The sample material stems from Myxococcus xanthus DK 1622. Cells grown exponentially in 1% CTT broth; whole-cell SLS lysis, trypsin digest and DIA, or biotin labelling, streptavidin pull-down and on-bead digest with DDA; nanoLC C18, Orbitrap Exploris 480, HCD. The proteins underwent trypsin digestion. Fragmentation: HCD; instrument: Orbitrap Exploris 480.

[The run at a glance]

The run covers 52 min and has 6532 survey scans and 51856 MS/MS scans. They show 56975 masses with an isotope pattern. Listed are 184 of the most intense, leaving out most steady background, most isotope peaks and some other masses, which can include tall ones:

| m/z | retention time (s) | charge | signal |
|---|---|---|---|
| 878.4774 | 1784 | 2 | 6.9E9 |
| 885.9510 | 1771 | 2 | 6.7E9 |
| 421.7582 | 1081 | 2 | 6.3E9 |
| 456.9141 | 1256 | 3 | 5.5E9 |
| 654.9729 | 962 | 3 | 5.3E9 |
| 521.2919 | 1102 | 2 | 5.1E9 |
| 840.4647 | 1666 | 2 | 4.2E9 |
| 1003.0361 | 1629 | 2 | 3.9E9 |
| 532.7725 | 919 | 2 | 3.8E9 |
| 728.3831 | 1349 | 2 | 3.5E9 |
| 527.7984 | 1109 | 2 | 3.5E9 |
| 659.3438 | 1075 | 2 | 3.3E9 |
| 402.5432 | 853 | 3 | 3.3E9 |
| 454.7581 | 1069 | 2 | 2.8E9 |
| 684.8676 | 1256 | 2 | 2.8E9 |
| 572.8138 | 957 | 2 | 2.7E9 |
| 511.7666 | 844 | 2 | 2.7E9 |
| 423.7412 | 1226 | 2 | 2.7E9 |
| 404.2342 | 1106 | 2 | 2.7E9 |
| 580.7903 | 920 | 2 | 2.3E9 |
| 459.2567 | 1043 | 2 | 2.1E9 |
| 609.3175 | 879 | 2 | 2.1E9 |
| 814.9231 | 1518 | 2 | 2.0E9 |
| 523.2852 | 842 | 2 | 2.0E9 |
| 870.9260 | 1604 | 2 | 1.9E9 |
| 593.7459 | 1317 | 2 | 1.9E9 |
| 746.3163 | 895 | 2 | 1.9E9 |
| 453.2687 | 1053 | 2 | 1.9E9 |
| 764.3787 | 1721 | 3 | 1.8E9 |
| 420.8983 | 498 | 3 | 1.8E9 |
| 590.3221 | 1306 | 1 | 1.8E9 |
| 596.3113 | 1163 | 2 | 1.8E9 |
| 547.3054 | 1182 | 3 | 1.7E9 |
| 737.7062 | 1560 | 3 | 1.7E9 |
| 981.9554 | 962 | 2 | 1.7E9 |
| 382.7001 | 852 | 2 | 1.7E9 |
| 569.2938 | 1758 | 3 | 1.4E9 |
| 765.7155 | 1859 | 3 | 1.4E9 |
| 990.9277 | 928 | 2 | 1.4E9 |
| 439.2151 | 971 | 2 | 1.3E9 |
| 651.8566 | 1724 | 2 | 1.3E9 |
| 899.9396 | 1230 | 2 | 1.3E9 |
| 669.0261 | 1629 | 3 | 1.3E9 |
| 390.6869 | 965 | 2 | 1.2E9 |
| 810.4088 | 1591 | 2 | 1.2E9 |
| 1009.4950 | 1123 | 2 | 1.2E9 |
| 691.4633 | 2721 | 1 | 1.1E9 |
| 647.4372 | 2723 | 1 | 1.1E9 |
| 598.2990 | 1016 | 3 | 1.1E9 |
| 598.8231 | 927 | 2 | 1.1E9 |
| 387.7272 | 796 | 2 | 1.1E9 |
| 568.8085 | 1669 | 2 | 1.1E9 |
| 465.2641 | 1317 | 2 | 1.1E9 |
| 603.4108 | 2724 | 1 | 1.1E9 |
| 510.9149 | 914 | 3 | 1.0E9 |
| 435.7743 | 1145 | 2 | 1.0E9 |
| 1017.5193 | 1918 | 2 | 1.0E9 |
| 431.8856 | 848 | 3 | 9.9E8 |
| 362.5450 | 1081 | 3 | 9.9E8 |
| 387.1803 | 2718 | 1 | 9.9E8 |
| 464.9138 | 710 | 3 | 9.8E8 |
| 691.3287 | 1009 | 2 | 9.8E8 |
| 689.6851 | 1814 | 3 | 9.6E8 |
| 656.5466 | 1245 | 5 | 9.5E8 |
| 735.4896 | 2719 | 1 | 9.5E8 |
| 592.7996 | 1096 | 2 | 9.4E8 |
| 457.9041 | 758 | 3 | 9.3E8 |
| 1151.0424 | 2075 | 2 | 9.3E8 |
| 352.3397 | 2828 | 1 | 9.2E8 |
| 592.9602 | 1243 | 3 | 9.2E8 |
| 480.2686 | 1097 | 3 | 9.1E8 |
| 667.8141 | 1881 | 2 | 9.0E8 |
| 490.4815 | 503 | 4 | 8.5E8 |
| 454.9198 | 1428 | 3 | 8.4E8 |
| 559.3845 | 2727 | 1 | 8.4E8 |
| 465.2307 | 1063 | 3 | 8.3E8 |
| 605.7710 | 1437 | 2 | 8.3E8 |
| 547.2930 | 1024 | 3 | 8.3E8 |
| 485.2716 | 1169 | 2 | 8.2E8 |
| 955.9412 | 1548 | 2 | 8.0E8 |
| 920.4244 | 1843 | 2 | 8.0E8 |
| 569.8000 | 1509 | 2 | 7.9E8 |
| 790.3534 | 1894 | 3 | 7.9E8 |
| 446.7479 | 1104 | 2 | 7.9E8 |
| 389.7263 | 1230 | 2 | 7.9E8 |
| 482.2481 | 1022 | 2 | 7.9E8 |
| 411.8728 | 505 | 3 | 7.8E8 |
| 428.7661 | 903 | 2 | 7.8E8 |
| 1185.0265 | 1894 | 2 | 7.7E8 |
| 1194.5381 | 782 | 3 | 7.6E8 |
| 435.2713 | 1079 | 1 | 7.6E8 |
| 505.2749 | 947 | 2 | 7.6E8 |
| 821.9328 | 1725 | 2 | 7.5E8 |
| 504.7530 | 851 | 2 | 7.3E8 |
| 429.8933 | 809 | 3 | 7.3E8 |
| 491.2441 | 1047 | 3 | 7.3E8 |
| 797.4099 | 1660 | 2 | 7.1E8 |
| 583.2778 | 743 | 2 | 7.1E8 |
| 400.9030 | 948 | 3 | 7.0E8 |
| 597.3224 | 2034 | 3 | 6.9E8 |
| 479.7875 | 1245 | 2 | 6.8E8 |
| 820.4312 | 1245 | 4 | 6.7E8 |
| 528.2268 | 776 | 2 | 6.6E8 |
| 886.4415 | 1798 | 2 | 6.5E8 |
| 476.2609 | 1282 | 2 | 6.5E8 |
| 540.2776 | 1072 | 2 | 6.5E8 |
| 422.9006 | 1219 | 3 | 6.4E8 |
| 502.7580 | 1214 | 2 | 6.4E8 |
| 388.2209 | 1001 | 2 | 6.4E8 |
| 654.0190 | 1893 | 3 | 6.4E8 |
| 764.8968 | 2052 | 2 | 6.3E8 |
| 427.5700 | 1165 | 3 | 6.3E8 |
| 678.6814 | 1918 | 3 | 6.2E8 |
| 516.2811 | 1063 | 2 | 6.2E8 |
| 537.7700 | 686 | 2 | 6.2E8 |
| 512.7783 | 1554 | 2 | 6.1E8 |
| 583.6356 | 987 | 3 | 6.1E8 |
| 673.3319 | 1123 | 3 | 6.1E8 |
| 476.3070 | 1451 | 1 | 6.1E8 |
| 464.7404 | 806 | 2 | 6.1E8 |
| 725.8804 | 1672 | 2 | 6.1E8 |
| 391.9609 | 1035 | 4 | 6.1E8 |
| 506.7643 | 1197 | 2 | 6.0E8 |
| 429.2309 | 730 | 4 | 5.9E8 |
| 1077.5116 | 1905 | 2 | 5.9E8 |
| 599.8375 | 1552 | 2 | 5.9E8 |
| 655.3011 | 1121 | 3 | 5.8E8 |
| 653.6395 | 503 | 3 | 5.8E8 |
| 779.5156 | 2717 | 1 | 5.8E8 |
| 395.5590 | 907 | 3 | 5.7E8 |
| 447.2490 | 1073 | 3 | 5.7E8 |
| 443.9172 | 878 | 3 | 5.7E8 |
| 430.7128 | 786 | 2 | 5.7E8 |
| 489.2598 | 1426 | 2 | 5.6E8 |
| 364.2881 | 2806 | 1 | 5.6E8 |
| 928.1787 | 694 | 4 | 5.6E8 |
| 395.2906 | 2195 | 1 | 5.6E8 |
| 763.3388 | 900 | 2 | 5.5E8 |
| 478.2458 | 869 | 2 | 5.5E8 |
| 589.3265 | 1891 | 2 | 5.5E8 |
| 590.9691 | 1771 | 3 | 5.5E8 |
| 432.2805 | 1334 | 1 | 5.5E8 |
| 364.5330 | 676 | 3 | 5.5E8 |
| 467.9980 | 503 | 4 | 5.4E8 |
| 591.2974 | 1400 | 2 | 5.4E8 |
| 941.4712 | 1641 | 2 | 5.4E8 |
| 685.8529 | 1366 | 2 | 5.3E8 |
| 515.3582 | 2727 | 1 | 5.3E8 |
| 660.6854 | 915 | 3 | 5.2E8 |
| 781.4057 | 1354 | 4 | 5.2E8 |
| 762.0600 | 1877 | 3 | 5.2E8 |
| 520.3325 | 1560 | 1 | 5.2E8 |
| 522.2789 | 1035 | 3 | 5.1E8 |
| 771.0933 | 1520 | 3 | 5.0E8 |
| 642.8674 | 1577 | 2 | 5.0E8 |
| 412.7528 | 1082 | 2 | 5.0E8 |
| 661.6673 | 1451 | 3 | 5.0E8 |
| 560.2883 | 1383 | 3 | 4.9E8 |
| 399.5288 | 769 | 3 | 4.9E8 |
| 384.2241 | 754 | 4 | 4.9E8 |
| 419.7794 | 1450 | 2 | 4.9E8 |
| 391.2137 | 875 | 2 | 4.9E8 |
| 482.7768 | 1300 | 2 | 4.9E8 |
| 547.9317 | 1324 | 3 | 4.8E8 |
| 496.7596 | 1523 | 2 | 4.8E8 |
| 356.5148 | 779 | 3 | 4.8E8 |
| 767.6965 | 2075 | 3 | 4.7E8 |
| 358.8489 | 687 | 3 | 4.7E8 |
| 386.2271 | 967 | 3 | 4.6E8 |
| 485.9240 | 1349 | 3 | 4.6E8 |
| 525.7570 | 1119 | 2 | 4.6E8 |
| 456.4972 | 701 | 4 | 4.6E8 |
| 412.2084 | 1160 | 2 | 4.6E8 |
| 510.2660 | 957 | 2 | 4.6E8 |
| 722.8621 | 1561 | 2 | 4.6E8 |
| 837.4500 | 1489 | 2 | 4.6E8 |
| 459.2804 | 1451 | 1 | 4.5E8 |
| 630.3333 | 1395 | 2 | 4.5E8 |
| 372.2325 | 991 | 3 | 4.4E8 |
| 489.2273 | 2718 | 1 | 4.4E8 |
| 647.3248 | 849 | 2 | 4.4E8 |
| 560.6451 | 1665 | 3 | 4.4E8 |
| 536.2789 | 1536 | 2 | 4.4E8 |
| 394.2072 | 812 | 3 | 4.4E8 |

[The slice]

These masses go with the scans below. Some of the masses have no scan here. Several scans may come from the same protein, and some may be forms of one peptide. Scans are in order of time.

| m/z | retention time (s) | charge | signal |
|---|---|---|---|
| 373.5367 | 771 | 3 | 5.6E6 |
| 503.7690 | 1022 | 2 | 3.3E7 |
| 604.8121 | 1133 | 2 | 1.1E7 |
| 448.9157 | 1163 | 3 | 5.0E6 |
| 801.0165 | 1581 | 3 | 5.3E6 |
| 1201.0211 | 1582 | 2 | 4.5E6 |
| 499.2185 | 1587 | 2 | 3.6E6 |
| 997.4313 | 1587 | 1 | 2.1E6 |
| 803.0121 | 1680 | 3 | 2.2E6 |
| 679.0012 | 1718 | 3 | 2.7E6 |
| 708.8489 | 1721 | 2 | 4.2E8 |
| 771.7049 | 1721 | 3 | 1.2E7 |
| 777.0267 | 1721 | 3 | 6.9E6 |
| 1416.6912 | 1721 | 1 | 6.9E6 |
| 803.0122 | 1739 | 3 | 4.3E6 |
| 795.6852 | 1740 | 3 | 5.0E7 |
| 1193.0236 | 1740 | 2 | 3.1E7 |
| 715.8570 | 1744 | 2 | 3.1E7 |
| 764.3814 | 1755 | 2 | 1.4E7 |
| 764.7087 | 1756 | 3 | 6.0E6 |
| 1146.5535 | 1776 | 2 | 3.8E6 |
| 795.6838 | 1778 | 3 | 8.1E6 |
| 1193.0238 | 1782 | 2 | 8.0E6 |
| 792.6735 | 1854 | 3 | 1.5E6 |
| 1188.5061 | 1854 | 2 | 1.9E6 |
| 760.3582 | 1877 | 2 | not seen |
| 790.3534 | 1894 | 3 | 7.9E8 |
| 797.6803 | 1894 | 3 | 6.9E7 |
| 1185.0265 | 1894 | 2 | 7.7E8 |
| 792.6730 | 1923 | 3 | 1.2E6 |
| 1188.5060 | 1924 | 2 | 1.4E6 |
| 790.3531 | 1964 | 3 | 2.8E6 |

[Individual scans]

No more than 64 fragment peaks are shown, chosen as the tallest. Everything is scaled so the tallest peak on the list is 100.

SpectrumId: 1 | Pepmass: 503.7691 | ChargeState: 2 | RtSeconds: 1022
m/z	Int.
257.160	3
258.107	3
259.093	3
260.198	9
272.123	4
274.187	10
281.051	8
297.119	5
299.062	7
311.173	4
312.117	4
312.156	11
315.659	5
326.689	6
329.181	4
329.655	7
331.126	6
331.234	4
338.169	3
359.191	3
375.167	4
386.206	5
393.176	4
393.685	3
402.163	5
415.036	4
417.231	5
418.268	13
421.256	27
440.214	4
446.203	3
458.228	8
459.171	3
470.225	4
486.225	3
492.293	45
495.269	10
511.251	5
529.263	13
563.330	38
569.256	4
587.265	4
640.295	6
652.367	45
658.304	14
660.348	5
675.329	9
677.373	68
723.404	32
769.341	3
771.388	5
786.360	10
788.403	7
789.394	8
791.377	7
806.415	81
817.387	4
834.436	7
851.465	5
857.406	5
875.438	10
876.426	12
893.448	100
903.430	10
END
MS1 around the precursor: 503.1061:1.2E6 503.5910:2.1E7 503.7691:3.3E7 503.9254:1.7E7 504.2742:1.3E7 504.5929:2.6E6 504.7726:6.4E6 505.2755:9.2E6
Labelled peaks: y2 +VR 274.187; y3 +F 421.256; y4 +A 492.293; y5 +A 563.330; y6 +N 677.373; y7 +E 806.415; y8 +S 893.448; y2-NH3 257.160; y6-NH3 660.348; y7-H2O 788.403; y7-NH3 789.394; y8-H2O 875.438; y8-NH3 876.426; b3-H2O 312.156; b6-NH3 569.256; int SEN 331.126; int SENA 402.163
Peptide call: LSENAAFVR
Confidence in the match: 0.99
Runners-up: none

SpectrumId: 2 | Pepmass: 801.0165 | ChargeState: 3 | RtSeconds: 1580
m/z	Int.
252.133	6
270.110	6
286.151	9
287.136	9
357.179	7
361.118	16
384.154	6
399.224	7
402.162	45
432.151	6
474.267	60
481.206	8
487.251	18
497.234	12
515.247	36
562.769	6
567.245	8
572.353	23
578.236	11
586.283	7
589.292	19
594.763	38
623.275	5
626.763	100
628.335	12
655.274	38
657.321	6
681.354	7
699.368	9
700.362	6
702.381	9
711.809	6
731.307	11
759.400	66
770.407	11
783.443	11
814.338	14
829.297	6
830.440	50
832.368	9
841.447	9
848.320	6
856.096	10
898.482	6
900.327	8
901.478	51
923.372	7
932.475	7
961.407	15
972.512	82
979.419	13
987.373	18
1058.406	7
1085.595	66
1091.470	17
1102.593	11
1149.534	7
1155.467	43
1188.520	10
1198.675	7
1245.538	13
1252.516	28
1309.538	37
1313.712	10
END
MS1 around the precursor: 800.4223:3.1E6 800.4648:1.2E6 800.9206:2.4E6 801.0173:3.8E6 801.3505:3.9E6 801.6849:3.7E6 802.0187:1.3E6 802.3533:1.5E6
Labelled peaks: y5 567.245; y7 +M[Oxidation]D 829.297; y9 +SA 987.373; y10 +A 1058.406; y11 +P 1155.467; y11^2 578.236; y12 +P 1252.516; y12^2 626.763; y13 +G 1309.538; y13^2 655.274; y14^2 +I 711.809; b3 +AC[Carbamidomethyl]E 361.118; b4 +A 432.151; b7 +EGL 731.307; b9 +TF 979.419; b11 +IG 1149.534; y9-CH4SO 923.372; y11-CH4SO 1091.470; y12-CH4SO 1188.520; y12-CH4SO^2 594.763; y13-CH4SO 1245.538; y13-CH4SO^2 623.275; b8-H2O 814.338; b9-H2O 961.407; int GPP 252.133
Peptide call: AC[Carbamidomethyl]EAEGLTFIGPPASAM[Oxidation]DSM[Oxidation]GEK
Confidence in the match: 0.98
Runners-up: none
Likely interfering peptide: SAQDIIAAAGIDPTTR, charge 2, m/z 800.42; its peaks: b3 287.136; b4 402.162; y4 474.267; b5 515.247; y5 589.292; b6 628.335; b7 699.368; y6 702.381; y7 759.400; b8 770.407; y8 830.440; b9 841.447; y9 901.478; y10 972.512; y11 1085.595; y12 1198.675; y13 1313.712

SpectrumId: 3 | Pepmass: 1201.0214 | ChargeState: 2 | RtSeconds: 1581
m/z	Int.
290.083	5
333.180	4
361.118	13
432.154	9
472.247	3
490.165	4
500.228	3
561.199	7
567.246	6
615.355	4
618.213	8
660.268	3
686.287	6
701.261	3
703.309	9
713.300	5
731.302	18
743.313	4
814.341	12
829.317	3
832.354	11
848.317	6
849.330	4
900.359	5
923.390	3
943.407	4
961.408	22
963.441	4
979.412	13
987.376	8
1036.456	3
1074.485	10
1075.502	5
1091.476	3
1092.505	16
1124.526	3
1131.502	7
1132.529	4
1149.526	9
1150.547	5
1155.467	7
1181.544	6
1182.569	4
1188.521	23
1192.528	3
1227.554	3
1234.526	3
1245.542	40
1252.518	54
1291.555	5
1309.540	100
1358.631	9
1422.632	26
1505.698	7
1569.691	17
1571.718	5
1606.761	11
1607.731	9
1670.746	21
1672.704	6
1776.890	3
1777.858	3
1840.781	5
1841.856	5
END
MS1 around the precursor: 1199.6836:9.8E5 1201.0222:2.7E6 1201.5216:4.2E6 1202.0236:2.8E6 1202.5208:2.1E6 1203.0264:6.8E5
Same neutral mass as scan 2, in a different charge state and at about the same time. Recurring here: that scan's b7, b9, b11, y5, y9, y11, y12 and y13.
Labelled peaks: y3 +GEK 333.180; y5 +SM[Oxidation] 567.246; y7 +M[Oxidation]D 829.317; y9 +SA 987.376; y11 +PA 1155.467; y12 +P 1252.518; y13 +G 1309.540; y14 +I 1422.632; y15 +F 1569.691; y16 +T 1670.746; b3 +AC[Carbamidomethyl]E 361.118; b4 +A 432.154; b5 +E 561.199; b6 +G 618.213; b7 +L 731.302; b8 +T 832.354; b9 +F 979.412; b10 +I 1092.505; b11 +G 1149.526; y12-CH4SO 1188.521; y12-H2O 1234.526; y13-CH4SO 1245.542; y14-CH4SO 1358.631; y14-NH3^2 703.309; y15-CH4SO 1505.698; b7-H2O 713.300; b8-H2O 814.341; b9-H2O 961.408; b10-H2O 1074.485; b11-H2O 1131.502; int C[Carbamidomethyl]E 290.083
Peptide call: AC[Carbamidomethyl]EAEGLTFIGPPASAM[Oxidation]DSM[Oxidation]GEK
Confidence in the match: 0.99
Runners-up: none

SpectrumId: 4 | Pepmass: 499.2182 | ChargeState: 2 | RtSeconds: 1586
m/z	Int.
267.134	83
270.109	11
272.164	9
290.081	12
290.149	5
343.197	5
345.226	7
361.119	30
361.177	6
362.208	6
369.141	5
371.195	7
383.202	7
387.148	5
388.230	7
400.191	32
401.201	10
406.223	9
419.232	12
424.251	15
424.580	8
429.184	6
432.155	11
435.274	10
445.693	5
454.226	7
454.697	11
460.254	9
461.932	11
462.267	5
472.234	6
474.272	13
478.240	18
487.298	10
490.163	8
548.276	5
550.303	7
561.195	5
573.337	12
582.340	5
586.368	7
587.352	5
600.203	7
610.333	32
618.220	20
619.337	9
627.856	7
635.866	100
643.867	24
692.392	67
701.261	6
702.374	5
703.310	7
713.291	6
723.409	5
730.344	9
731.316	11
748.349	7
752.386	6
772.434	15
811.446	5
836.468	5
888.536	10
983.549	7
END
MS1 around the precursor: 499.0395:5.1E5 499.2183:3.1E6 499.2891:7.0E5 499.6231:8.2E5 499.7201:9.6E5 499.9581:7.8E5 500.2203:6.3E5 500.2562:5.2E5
Against scan 3, the neutral mass is about 1403.61 Da lighter. Recurring here: that scan's b3, b4, b5 and b6. Shifted by that mass: scan 3's y16 to 267.134 (y2 here).
Labelled peaks: y2 +TF 267.134; b3 +AC[Carbamidomethyl]E 361.119; b4 +A 432.155; b5 +E 561.195; b6 +G 618.220; y3-H2O 362.208; y4-H2O 419.232; y5-H2O 548.276; y7-H2O 748.349; b6-H2O 600.203; b7-H2O 713.291; int AEGL 371.195; int EAEG 387.148; int EGLT 401.201; int C[Carbamidomethyl]EAE 490.163
Peptide call: AC[Carbamidomethyl]EAEGLTF
Confidence in the match: 0.98
Runners-up: none

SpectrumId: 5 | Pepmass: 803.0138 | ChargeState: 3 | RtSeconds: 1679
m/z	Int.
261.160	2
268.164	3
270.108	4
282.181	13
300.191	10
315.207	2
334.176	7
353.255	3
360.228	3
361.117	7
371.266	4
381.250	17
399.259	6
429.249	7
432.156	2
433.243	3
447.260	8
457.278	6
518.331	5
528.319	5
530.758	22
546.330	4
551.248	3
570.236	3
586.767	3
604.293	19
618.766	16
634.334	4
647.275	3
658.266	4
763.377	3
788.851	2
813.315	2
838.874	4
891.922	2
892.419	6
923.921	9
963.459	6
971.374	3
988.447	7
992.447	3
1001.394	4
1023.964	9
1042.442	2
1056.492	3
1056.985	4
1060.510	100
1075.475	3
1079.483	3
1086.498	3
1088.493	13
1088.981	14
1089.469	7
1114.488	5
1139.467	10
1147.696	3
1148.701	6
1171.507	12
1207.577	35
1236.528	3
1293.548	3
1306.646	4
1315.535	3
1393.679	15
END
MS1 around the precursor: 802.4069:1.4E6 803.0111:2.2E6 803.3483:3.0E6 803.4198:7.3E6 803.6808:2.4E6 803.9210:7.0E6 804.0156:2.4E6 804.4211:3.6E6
Labelled peaks: no ion series assigned
Peptide call: unassigned

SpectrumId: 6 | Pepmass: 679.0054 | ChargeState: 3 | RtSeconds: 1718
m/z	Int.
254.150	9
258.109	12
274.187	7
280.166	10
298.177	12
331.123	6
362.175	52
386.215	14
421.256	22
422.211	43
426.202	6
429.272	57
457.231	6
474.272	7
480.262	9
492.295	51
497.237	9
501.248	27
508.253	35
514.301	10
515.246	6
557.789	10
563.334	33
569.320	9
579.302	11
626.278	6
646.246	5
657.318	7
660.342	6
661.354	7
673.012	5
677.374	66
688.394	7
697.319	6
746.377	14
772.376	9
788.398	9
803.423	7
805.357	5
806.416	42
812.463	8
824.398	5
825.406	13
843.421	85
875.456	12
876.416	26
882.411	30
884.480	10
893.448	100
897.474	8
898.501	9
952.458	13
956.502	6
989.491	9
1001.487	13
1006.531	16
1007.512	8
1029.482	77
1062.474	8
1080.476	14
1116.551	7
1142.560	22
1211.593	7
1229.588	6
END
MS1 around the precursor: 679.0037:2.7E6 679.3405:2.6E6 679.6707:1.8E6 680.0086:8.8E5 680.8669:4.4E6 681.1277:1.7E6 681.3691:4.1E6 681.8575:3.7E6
Relative to scan 1, the neutral mass is about 1028.47 Da heavier. Recurring here: that scan's y2, y3, y4, y5, y6, y7 and y8.
Labelled peaks: y2 +VR 274.187; y3 +F 421.256; y4 +A 492.295; y5 +A 563.334; y6 +N 677.374; y7 +E 806.416; y8 +S 893.448; y9 +L 1006.531; b3 +ADA 258.109; b5 +IH 508.253; b9 882.411; b10 +F 1029.482; b10^2 515.246; b11 +L 1142.560; b12 +S 1229.588; y6-NH3 660.342; y7-H2O 788.398; y8-NH3 876.416; y15-NH3^2 824.398; b12-H2O 1211.593; a10 1001.487; prec-H2O^3 673.012; int SEN 331.123
Peptide call: ADAIHPGYGFLSENAAFVR
Confidence in the match: 0.99
Runners-up: none

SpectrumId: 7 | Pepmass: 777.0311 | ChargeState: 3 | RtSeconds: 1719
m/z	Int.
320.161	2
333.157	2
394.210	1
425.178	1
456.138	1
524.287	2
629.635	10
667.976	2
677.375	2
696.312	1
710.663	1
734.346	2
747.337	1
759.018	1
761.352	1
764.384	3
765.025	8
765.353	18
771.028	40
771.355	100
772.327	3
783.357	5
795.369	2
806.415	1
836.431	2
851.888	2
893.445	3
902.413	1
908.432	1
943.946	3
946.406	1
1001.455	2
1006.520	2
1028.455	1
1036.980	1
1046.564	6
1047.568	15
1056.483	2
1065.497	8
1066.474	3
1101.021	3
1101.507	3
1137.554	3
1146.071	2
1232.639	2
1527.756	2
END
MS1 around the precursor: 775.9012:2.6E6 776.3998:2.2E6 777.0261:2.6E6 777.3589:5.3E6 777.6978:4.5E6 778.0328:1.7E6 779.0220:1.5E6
Labelled peaks: no ion series assigned
Peptide call: no confident match

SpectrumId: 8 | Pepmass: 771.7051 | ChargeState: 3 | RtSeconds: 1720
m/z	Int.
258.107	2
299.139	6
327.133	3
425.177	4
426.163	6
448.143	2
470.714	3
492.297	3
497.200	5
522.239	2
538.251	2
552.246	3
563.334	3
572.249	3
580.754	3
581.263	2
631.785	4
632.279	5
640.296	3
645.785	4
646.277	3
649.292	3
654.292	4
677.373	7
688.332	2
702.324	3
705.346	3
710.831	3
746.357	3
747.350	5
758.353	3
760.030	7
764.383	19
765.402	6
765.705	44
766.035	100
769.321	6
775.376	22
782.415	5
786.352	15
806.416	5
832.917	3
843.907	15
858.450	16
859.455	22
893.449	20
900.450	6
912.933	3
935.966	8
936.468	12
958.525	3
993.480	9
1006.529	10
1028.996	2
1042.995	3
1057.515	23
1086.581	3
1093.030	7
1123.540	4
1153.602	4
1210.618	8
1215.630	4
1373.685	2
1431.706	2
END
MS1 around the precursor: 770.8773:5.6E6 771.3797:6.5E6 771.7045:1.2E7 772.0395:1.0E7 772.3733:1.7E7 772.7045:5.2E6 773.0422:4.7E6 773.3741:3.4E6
Labelled peaks: no ion series assigned
Peptide call: unassigned

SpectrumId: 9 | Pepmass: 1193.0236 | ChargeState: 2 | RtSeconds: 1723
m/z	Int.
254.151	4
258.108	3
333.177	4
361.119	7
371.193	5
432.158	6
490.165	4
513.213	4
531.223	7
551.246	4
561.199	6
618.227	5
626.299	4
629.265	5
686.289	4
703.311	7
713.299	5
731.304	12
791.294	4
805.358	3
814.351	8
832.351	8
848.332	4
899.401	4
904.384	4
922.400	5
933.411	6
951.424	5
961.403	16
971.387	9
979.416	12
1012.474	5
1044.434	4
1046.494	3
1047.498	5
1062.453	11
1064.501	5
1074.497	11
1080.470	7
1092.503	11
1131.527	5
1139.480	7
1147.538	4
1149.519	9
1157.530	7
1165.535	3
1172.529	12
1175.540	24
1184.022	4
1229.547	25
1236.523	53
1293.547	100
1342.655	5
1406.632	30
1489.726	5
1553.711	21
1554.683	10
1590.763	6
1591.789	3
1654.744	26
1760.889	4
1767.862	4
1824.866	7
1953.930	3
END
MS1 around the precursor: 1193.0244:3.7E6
Relative to scan 2, the neutral mass is about 16.00 Da lighter. Recurring here: that scan's b3, b4, b7, b9 and b11. Moved by the same mass: that scan's y5 to 551.246, y9 to 971.387, y11 to 1139.480, y12 to 1236.523, y13 to 1293.547.
Labelled peaks: y3 +GEK 333.177; y5 +SM 551.246; y9 971.387; y11 +PA 1139.480; y12 +P 1236.523; y13 +G 1293.547; y14 +I 1406.632; y15 +F 1553.711; y16 +T 1654.744; y17 +L 1767.862; y18 +G 1824.866; y19 +E 1953.930; b3 +AC[Carbamidomethyl]E 361.119; b4 +A 432.158; b5 +E 561.199; b6 +G 618.227; b7 +L 731.304; b8 +T 832.351; b9 +F 979.416; b10 +I 1092.503; b11 +G 1149.519; y12-CH4SO 1172.529; y13-CH4SO 1229.547; b7-H2O 713.299; b8-H2O 814.351; b9-H2O 961.403; b10-H2O 1074.497; b11-H2O 1131.527; a7 703.311; a9 951.424; prec-H2O^2 1184.022; int AEG 258.108; int AEGL 371.193; int C[Carbamidomethyl]EAE 490.165
Peptide call: AC[Carbamidomethyl]EAEGLTFIGPPASAM[Oxidation]DSMGEK
Confidence in the match: 0.90
Runners-up: AC[Carbamidomethyl]EAEGLTFIGPPASAMDSM[Oxidation]GEK - 0.05

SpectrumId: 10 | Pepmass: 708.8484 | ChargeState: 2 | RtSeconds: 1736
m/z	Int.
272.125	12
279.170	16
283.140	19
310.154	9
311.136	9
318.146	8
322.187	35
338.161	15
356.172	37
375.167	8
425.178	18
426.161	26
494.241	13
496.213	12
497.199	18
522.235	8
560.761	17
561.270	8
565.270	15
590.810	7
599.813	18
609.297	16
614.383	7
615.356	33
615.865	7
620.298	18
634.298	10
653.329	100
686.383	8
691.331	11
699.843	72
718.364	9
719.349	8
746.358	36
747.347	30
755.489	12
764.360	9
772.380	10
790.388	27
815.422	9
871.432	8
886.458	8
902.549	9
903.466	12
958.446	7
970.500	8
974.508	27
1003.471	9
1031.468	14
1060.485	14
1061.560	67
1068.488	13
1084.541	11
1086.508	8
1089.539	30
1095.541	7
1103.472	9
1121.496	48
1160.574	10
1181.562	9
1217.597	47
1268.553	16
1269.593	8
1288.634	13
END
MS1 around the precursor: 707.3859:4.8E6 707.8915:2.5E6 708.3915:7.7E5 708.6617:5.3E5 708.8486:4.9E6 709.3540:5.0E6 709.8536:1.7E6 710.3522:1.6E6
Labelled peaks: y2 +FL 279.170; y6 653.329; y7 +H 790.388; y8 +I 903.466; y9 +A 974.508; y10 +D 1089.539; y11 +A 1160.574; y12 +G 1217.597; y12^2 609.297; y13 +A 1288.634; b8 764.360; b4-H2O 310.154; b4-NH3 311.136; b5-H2O 425.178; b5-NH3 426.161; b6-H2O 496.213; b6-NH3 497.199; b8-H2O 746.358; b8-NH3 747.347; b12-NH3 1121.496; b12-H2O^2 560.761; b13-NH3 1268.553; b13-H2O^2 634.298; prec-H2O^2 699.843; int PGY 318.146; int AIH 322.187; int PGYG 375.167; int PGYGF 522.235
Peptide call: QAGADAIHPGYGFL
Confidence in the match: 0.99
Runners-up: none

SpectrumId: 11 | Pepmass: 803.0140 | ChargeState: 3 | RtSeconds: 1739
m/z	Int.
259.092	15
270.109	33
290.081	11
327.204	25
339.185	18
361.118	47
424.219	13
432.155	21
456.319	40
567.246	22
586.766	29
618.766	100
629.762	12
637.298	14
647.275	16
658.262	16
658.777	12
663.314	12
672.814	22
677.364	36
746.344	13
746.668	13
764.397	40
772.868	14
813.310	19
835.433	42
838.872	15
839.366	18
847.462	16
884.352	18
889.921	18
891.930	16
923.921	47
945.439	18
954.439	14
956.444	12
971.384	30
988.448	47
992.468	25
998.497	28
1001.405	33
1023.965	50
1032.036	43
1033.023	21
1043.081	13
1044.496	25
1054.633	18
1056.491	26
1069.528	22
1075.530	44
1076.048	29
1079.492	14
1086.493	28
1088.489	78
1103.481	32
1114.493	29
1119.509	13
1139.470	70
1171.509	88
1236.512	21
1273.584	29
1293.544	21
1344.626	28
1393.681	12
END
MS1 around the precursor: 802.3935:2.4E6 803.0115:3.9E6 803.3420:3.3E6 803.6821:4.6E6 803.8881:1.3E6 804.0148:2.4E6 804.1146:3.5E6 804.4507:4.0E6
Labelled peaks: no ion series assigned
Peptide call: no reliable match

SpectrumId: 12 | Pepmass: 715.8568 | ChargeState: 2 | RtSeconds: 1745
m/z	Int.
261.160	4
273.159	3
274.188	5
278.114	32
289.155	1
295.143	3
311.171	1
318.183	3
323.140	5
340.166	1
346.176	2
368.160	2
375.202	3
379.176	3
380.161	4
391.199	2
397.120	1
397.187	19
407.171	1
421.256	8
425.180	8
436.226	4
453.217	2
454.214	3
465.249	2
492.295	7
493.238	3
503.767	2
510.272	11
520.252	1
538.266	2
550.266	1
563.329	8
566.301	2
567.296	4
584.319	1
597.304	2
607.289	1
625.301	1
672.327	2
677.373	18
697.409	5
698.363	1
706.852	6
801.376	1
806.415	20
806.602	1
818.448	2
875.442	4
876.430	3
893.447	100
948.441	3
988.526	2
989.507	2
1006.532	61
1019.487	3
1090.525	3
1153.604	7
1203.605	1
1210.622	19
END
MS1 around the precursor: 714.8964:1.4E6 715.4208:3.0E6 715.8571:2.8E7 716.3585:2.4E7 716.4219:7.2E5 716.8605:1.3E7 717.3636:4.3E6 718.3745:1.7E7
Relative to scan 1, this peptide measures about 424.18 Da heavier. Recurring here: scan 1's y2, y3, y4, y5, y6, y7 and y8.
Labelled peaks: y2 +VR 274.188; y3 +F 421.256; y4 +A 492.295; y5 +A 563.329; y6 +N 677.373; y7 +E 806.415; y8 +S 893.447; y9 +L 1006.532; y9^2 503.767; y10 +F 1153.604; y11 +G 1210.622; b3 +GYG 278.114; b4 +F 425.180; b5 +L 538.266; b6 +S 625.301; y8-H2O 875.442; y9-H2O 988.526; y9-NH3 989.507; y11-NH3^2 597.304; b4-H2O 407.171; b5-H2O 520.252; b6-H2O 607.289; a4 397.187; a5 510.272; prec-H2O^2 706.852; int FL 261.160; int GFL 318.183; int YGF 368.160
Peptide call: GYGFLSENAAFVR
Confidence in the match: 0.99
Runners-up: none

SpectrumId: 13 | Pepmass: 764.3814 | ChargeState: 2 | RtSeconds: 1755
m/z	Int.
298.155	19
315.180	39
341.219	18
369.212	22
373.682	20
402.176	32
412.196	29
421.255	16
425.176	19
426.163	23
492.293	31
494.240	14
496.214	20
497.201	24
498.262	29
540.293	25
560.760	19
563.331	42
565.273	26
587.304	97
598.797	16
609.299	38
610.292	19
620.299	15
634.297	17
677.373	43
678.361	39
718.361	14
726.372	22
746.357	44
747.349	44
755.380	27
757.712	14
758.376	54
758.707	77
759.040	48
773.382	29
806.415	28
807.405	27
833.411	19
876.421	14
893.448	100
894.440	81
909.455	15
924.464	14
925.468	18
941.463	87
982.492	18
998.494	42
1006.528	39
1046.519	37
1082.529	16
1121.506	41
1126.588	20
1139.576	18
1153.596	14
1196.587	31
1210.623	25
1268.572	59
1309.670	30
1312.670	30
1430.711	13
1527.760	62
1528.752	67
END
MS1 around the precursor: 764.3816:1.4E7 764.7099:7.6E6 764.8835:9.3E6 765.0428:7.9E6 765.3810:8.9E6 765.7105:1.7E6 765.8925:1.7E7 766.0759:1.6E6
Relative to scan 12, this peptide measures about 97.05 Da heavier. Shared peaks include that scan's y4, y5, y6, y7, y8, y9, y10 and y11.
Labelled peaks: y3 +FVR 421.255; y4 +A 492.293; y5 +A 563.331; y6 +N 677.373; y7 +E 806.415; y8 +S 893.448; y9 +L 1006.528; y10 +F 1153.596; y11 +G 1210.623; y13 +GY 1430.711; y8-NH3 876.421; prec-H2O^2 755.380; prec 1527.760; prec 13C 1528.752
Peptide call: PGYGFLSENAAFVR
Confidence in the match: 0.99
Runners-up: none

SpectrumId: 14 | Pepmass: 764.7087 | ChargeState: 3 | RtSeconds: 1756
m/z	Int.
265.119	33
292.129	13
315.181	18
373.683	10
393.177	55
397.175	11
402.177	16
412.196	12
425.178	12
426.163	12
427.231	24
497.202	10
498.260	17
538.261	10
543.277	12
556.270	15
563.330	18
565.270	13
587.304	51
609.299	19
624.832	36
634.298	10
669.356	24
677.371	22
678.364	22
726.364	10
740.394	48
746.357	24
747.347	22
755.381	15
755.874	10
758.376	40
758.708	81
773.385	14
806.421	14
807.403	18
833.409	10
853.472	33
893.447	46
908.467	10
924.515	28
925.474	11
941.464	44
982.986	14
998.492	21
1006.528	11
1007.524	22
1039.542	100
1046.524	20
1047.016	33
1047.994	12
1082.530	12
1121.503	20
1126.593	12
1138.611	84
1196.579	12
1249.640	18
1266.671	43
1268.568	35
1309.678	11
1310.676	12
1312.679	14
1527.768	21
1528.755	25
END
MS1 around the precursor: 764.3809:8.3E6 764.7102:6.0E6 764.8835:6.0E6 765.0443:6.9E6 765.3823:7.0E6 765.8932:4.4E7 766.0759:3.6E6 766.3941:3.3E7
Labelled peaks: y5 563.330; y6 +N[Deamidated] 678.364; y7 +E 807.403; y9 +LS 1007.524; y14 1528.755; y15^2 +H 833.409; y17^2 +AI 925.474; y18^2 +D 982.986; y20^2 +GA 1047.016; y21^2 +A 1082.530; y14-H2O^2 755.874; b5-H2O 425.178; b5-NH3 426.163; b6-NH3 497.202; b7-H2O 609.299; b8-H2O 746.357; b8-NH3 747.347; b8-H2O^2 373.683; b12-NH3 1121.503; b13-NH3 1268.568; b13-H2O^2 634.298; prec-H2O^3 758.708
Peptide call: QAGADAIHPGYGFLSEN[Deamidated]AAFVR
Confidence in the match: 0.25
Runners-up: another sequence or form - 0.75

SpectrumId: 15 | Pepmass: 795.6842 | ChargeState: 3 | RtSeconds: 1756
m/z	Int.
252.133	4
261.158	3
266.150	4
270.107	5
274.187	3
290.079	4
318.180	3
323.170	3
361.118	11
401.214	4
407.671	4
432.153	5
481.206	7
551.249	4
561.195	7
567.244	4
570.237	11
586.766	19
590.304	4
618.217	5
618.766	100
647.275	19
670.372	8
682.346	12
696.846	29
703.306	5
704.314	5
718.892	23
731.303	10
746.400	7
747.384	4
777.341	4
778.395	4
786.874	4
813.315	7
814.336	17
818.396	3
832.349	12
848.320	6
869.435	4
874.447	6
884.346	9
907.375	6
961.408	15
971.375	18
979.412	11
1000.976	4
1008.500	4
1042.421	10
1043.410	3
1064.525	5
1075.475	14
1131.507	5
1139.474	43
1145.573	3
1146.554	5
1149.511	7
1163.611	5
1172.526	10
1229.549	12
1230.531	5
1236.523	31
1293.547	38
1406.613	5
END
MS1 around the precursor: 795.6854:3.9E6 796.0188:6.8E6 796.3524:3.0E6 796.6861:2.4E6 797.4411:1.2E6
Same neutral mass as scan 9, in a different charge state. A modification may sit on another residue here, which would move the fragments between the two sites. Shared peaks include scan 9's b8, b9, b11, y9, y11, y12, y13 and y14.
Labelled peaks: y5 567.244; y7 +MD 813.315; y8 +A 884.346; y9 +S 971.375; y10 +A 1042.421; y11 +P 1139.474; y11^2 570.237; y12 +P 1236.523; y12^2 618.766; y13 +G 1293.547; y13^2 647.275; y14 +I 1406.613; y15^2 +F 777.341; b3 +AC[Carbamidomethyl]E 361.118; b4 +A 432.153; b5 +E 561.195; b6 +G 618.217; b7 +L 731.303; b8 +T 832.349; b9 +F 979.412; b11 +IG 1149.511; y9-CH4SO 907.375; y11-CH4SO 1075.475; y12-CH4SO 1172.526; y12-CH4SO^2 586.766; y13-CH4SO 1229.549; b8-H2O 814.336; b9-H2O 961.408; b11-H2O 1131.507; a7 703.306; int GPP 252.133; int FI 261.158; int PPA 266.150; int C[Carbamidomethyl]E 290.079; int FIG 318.180; int GPPA 323.170
Peptide call: AC[Carbamidomethyl]EAEGLTFIGPPASAMDSM[Oxidation]GEK
Confidence in the match: 0.90
Runners-up: AC[Carbamidomethyl]EAEGLTFIGPPASAM[Oxidation]DSMGEK - 0.05

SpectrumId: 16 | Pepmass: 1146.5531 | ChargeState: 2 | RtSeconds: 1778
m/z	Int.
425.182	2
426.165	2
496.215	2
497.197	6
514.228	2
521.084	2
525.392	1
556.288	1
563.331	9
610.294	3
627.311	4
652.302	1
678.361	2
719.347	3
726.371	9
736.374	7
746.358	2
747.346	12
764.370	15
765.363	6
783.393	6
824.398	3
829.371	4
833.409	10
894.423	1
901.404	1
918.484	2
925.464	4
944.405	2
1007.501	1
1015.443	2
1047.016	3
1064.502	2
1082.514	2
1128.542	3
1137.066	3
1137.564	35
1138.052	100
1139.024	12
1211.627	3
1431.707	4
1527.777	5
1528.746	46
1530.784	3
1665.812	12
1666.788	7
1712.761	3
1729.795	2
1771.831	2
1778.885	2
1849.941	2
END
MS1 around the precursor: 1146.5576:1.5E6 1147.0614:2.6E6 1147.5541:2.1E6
Compared with scan 10, the neutral mass is about 875.41 Da heavier. Shared peaks include that scan's b8. Moved by the same mass, divided by the ion's charge: scan 10's y6 to 1528.746 (y14 here), y7 to 1665.812 (y15 here), y8 to 1778.885 (y16 here), y9 to 1849.941 (y17 here), y12^2 to 1047.016 (y20^2 here).
Labelled peaks: y5 563.331; y6 +N[Deamidated] 678.361; y8 +SE 894.423; y9 +L 1007.501; y11 +GF 1211.627; y13 +GY 1431.707; y14 +P 1528.746; y15 +H 1665.812; y15^2 833.409; y16 +I 1778.885; y17 +A 1849.941; y17^2 925.464; y20^2 +GAD 1047.016; y21^2 +A 1082.514; b6 514.228; b7 +I 627.311; b8 +H 764.370; b17 1729.795; y15-H2O^2 824.398; b5-H2O 425.182; b5-NH3 426.165; b6-H2O 496.215; b6-NH3 497.197; b7-NH3 610.294; b8-H2O 746.358; b8-NH3 747.346; b10-NH3 901.404; b17-NH3 1712.761; a8 736.374; prec-H2O^2 1137.564; prec-NH3^2 1138.052
Peptide call: QAGADAIHPGYGFLSEN[Deamidated]AAFVR
Confidence in the match: 0.99
Runners-up: none

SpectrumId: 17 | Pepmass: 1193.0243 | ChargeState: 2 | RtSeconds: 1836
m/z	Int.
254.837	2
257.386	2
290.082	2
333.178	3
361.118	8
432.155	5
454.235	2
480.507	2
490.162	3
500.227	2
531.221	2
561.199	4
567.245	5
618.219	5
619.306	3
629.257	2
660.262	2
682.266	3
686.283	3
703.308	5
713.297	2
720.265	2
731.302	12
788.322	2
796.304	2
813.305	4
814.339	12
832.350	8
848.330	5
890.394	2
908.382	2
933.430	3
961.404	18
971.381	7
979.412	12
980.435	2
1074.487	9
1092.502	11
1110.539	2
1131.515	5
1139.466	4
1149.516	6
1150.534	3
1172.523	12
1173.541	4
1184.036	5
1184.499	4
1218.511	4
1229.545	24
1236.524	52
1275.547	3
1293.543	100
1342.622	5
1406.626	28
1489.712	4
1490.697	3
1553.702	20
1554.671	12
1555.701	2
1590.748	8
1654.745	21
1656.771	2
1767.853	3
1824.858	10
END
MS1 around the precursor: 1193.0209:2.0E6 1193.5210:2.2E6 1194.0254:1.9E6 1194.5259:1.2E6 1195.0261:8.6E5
The same precursor as scan 9, but 2 min later. A modification may sit on another residue here, which would move the fragments between the two sites. Shared peaks include that scan's y9, y11, y12, y13, y14, y15, y16 and y18.
Labelled peaks: y3 +GEK 333.178; y5 +SM[Oxidation] 567.245; y6 +D 682.266; y7 +M 813.305; y9 +SA 971.381; y11 +PA 1139.466; y12 +P 1236.524; y13 +G 1293.543; y14 +I 1406.626; y15 +F 1553.702; y16 +T 1654.745; y18 +GL 1824.858; b3 +AC[Carbamidomethyl]E 361.118; b4 +A 432.155; b5 +E 561.199; b6 +G 618.219; b7 +L 731.302; b8 +T 832.350; b9 +F 979.412; b10 +I 1092.502; b11 +G 1149.516; y12-CH4SO 1172.523; y12-H2O 1218.511; y13-CH4SO 1229.545; y13-H2O 1275.547; y14-CH4SO 1342.622; y16-CH4SO 1590.748; b7-H2O 713.297; b8-H2O 814.339; b9-H2O 961.404; b10-H2O 1074.487; b11-H2O 1131.515; a7 703.308; prec-NH3^2 1184.499; int C[Carbamidomethyl]E 290.082; int C[Carbamidomethyl]EAE 490.162
Peptide call: AC[Carbamidomethyl]EAEGLTFIGPPASAMDSM[Oxidation]GEK
Confidence in the match: 0.99
Runners-up: none

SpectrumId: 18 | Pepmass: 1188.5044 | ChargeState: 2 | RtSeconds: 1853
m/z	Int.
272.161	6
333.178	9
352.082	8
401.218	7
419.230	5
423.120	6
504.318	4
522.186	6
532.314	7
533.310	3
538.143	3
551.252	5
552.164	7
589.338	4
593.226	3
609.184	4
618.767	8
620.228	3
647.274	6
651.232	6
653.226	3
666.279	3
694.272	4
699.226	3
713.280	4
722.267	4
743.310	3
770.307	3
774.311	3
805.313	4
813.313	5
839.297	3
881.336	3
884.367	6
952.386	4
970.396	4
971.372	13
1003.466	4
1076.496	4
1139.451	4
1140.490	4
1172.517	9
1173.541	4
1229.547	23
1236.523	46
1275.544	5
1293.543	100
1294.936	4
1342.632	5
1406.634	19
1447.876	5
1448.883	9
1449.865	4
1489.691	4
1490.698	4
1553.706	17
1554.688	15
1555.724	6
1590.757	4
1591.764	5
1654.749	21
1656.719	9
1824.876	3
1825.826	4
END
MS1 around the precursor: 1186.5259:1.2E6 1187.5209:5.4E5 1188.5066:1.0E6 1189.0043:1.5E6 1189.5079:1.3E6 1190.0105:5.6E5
Relative to scan 15, the neutral mass is about 9.04 Da lighter. Recurring here: that scan's y7, y9, y12, y12^2, y13, y13^2 and y14. Moved by the same mass: that scan's b3 to 352.082, b4 to 423.120, b5 to 552.164, b6 to 609.184, b7 to 722.267.
Labelled peaks: y3 +GEK 333.178; y5 +SM 551.252; y6 +D 666.279; y7 +M[Oxidation] 813.313; y9 +SA 971.372; y12 +PPA 1236.523; y12^2 618.767; y13 +G 1293.543; y13^2 647.274; y14 +I 1406.634; y15 +F 1553.706; y16 +T 1654.749; b3 +AC[Trioxidation]E 352.082; b4 +A 423.120; b5 +E 552.164; b6 +G 609.184; b7 +L 722.267; b11 1140.490; y13-CH4SO 1229.547; y13-H2O 1275.544; y14-CH4SO 1342.632; y16-CH4SO 1590.757; b8-H2O 805.313; a7 694.272; int GLT 272.161; int GLTF 419.230; y16-CH4SO 13C 1591.764
Peptide call: AC[Trioxidation]EAEGLTFIGPPASAM[Oxidation]DSMGEK
Confidence in the match: 0.85
Runners-up: another sequence or form - 0.15

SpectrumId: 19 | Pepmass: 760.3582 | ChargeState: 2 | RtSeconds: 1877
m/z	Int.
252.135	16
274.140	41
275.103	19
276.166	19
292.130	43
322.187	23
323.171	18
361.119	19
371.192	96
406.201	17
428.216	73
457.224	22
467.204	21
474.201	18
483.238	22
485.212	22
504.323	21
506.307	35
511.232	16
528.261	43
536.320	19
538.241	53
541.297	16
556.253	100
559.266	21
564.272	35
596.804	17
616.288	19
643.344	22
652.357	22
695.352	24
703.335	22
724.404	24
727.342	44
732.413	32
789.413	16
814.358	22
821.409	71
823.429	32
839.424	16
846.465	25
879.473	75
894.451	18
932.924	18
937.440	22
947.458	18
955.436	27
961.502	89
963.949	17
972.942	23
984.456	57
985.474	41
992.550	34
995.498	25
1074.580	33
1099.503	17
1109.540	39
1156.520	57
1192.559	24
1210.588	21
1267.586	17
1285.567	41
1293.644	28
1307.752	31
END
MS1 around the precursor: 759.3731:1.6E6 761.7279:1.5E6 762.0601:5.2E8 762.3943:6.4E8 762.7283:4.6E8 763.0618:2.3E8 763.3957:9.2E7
Against scan 15, this peptide measures about 865.33 Da lighter. Recurring here: scan 15's b3. Shifted by that mass: scan 15's y11 to 274.140 (y3 here), y12 to 371.192 (y4 here), y13 to 428.216 (y5 here), y14 to 541.297 (y6 here).
Labelled peaks: y3 +PAS 274.140; y4 +P 371.192; y5 +G 428.216; y6 +I 541.297; y8 +TF 789.413; b3 +AC[Carbamidomethyl]E 361.119
Peptide call: AC[Carbamidomethyl]EAEGLTFIGPPAS
Confidence in the match: 0.85
Runners-up: another sequence or form - 0.15

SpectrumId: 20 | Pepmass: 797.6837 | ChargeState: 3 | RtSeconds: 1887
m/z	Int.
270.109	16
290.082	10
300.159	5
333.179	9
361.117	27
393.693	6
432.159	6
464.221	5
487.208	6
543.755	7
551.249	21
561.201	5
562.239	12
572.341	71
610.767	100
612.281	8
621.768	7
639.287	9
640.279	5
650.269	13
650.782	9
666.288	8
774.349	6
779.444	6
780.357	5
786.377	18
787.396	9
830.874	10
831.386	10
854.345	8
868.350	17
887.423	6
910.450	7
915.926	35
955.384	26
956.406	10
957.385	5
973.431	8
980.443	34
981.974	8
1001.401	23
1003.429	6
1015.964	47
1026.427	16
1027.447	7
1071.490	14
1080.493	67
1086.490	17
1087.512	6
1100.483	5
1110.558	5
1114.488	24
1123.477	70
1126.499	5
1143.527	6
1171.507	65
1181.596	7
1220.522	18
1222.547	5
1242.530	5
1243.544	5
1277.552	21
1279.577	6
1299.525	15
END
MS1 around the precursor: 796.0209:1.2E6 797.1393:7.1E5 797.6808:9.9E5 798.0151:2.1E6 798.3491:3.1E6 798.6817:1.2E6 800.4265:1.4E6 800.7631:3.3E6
Labelled peaks: no ion series assigned
Peptide call: unknown

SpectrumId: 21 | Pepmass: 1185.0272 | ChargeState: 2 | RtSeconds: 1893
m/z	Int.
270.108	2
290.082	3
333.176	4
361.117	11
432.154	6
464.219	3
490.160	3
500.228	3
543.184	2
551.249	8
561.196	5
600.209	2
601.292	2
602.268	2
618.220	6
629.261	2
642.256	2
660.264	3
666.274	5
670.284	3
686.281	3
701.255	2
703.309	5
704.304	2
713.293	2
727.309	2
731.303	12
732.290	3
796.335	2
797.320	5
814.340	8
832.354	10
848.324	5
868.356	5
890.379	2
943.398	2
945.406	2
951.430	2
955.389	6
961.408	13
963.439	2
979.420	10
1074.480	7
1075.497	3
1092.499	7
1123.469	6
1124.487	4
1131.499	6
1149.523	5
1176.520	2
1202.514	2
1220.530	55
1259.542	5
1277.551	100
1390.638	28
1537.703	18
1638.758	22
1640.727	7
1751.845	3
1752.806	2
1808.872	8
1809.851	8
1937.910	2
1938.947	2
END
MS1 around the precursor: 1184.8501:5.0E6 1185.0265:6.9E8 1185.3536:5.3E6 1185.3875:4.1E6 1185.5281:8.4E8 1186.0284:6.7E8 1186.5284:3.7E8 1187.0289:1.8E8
Compared with scan 15, this peptide measures about 15.99 Da lighter. Shared peaks include that scan's b3, b4, b5, b6, b7, b8, b9 and b11. Moved by the same mass: that scan's y5 to 551.249, y7 to 797.320, y8 to 868.356, y9 to 955.389, y11 to 1123.469.
Labelled peaks: y3 +GEK 333.176; y4 +M 464.219; y5 +S 551.249; y6 +D 666.274; y7 +M 797.320; y8 +A 868.356; y9 +S 955.389; y11 +PA 1123.469; y12 +P 1220.530; y13 +G 1277.551; y14 +I 1390.638; y15 +F 1537.703; y16 +T 1638.758; y17 +L 1751.845; y18 +G 1808.872; y19 +E 1937.910; b3 +AC[Carbamidomethyl]E 361.117; b4 +A 432.154; b5 +E 561.196; b6 +G 618.220; b7 +L 731.303; b8 +T 832.354; b9 +F 979.420; b10 +I 1092.499; b11 +G 1149.523; y12-H2O 1202.514; y13-H2O 1259.542; b5-H2O 543.184; b6-H2O 600.209; b7-H2O 713.293; b8-H2O 814.340; b9-H2O 961.408; b10-H2O 1074.480; b11-H2O 1131.499; a7 703.309; a9 951.430; prec-NH3^2 1176.520; int C[Carbamidomethyl]E 290.082; int C[Carbamidomethyl]EAE 490.160
Peptide call: AC[Carbamidomethyl]EAEGLTFIGPPASAMDSMGEK
Confidence in the match: 0.99
Runners-up: none

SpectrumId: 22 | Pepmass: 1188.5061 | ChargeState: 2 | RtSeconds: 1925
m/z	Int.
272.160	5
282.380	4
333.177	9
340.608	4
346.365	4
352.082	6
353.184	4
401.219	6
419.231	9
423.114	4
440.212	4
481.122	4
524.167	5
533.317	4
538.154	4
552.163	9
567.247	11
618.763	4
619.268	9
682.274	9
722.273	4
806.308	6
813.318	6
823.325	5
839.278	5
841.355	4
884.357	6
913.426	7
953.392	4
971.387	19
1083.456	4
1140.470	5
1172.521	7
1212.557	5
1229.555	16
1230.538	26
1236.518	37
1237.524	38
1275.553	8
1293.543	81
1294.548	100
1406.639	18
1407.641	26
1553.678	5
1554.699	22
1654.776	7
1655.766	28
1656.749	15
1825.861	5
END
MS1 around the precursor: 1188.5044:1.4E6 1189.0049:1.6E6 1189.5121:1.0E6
Same precursor as scan 18. A modification may sit on another residue here, which would move the fragments between the two sites. The peaks in common include scan 18's y7, y9, y12, y12^2, y13, y14, y15 and y16.
Labelled peaks: y3 +GEK 333.177; y5 +SM[Oxidation] 567.247; y6 +D 682.274; y7 +M 813.318; y8 +A 884.357; y9 +S 971.387; y12 +PPA 1236.518; y12^2 618.763; y13 +G 1293.543; y14 +I 1406.639; y15 +F 1553.678; y16 +T 1654.776; b3 +AC[Trioxidation]E 352.082; b4 +A 423.114; b5 +E 552.163; b7 +GL 722.273; b8 +T 823.325; b10 +FI 1083.456; b11 +G 1140.470; b12 +P 1237.524; y13-CH4SO 1229.555; y13-H2O 1275.553; a5 524.167; int GLT 272.160; int PPAS 353.184; int GLTF 419.231; int C[Trioxidation]EAE 481.122; y13 13C 1294.548; y14 13C 1407.641
Peptide call: AC[Trioxidation]EAEGLTFIGPPASAMDSM[Oxidation]GEK
Confidence in the match: 0.85
Runners-up: another sequence or form - 0.15

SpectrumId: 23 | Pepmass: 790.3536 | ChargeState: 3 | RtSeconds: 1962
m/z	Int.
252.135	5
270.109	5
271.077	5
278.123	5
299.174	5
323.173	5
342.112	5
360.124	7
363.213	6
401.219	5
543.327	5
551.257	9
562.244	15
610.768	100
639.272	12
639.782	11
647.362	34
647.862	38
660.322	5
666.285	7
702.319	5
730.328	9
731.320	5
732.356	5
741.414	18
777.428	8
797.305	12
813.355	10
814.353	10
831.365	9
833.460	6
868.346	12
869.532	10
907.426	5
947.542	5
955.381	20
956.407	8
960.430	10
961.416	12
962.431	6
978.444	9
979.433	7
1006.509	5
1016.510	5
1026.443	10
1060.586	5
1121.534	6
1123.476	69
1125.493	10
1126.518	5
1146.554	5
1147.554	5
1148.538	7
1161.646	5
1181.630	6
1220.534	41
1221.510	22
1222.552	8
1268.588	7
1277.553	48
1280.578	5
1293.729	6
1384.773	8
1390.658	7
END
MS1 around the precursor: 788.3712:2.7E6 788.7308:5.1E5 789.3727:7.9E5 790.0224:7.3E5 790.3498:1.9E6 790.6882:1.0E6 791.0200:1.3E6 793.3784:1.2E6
The same neutral mass as scan 21, at another charge. Shared peaks include that scan's y6, y7, y8, y9, y11, y12, y13 and y14.
Labelled peaks: y5 551.257; y6 +D 666.285; y7 +M 797.305; y8 +A 868.346; y9 +S 955.381; y10 +A 1026.443; y11 +P 1123.476; y11^2 562.244; y12 +P 1220.534; y12^2 610.768; y13 +G 1277.553; y13^2 639.272; y14 +I 1390.658; b9 979.433; y19-H2O^2 960.430; b8-H2O 814.353; b9-H2O 961.416; int GPP 252.135; int GPPA 323.173
Peptide call: AC[Carbamidomethyl]EAEGLTFIGPPASAMDSMGEK
Confidence in the match: 0.90
Runners-up: none

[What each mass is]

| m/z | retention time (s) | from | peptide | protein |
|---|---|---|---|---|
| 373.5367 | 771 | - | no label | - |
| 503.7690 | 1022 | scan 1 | LSENAAFVR | pccA |
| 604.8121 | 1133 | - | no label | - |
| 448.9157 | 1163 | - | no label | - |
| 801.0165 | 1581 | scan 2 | AC[Carbamidomethyl]EAEGLTFIGPPASAM[Oxidation]DSM[Oxidation]GEK | pccA |
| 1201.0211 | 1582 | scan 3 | AC[Carbamidomethyl]EAEGLTFIGPPASAM[Oxidation]DSM[Oxidation]GEK | pccA |
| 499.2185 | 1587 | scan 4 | AC[Carbamidomethyl]EAEGLTF | pccA |
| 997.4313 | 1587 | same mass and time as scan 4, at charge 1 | AC[Carbamidomethyl]EAEGLTF | pccA |
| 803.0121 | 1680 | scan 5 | no label | - |
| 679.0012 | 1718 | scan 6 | ADAIHPGYGFLSENAAFVR | pccA |
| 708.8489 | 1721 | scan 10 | QAGADAIHPGYGFL | pccA |
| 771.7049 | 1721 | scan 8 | no label | - |
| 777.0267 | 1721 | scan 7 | no label | - |
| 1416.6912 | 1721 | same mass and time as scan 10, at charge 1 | QAGADAIHPGYGFL | pccA |
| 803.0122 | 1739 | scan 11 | no label | - |
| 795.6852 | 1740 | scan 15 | AC[Carbamidomethyl]EAEGLTFIGPPASAMDSM[Oxidation]GEK (site uncertain) | pccA |
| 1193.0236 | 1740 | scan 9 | AC[Carbamidomethyl]EAEGLTFIGPPASAM[Oxidation]DSMGEK (site uncertain) | pccA |
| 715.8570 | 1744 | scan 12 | GYGFLSENAAFVR | pccA |
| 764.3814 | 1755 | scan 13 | PGYGFLSENAAFVR | pccA |
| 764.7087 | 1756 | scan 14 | QAGADAIHPGYGFLSEN[Deamidated]AAFVR (only a guess) | pccA, if the peptide is right |
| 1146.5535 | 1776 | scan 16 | QAGADAIHPGYGFLSEN[Deamidated]AAFVR | pccA |
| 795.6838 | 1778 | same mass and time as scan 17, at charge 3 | AC[Carbamidomethyl]EAEGLTFIGPPASAMDSM[Oxidation]GEK | pccA |
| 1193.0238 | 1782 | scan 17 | AC[Carbamidomethyl]EAEGLTFIGPPASAMDSM[Oxidation]GEK | pccA |
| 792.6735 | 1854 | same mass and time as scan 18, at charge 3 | AC[Trioxidation]EAEGLTFIGPPASAM[Oxidation]DSMGEK | pccA |
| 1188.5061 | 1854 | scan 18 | AC[Trioxidation]EAEGLTFIGPPASAM[Oxidation]DSMGEK | pccA |
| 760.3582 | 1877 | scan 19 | AC[Carbamidomethyl]EAEGLTFIGPPAS | pccA |
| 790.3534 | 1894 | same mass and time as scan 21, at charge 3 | AC[Carbamidomethyl]EAEGLTFIGPPASAMDSMGEK | pccA |
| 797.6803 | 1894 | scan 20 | no label | - |
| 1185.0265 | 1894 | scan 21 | AC[Carbamidomethyl]EAEGLTFIGPPASAMDSMGEK | pccA |
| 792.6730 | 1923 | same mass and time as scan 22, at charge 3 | AC[Trioxidation]EAEGLTFIGPPASAMDSM[Oxidation]GEK | pccA |
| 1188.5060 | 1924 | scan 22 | AC[Trioxidation]EAEGLTFIGPPASAMDSM[Oxidation]GEK | pccA |
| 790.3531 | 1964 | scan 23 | AC[Carbamidomethyl]EAEGLTFIGPPASAMDSMGEK | pccA |

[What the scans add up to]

- Scans 1, 2, 3, 4, 6, 9, 10, 12, 13, 15, 16, 17, 18, 19, 21, 22 and 23: 9 peptides of Propionyl-CoA carboxylase, alpha subunit (pccA, Q1DDA2). These scans cover residues 74-118 of its 505 residues. Scan 14 may belong here too.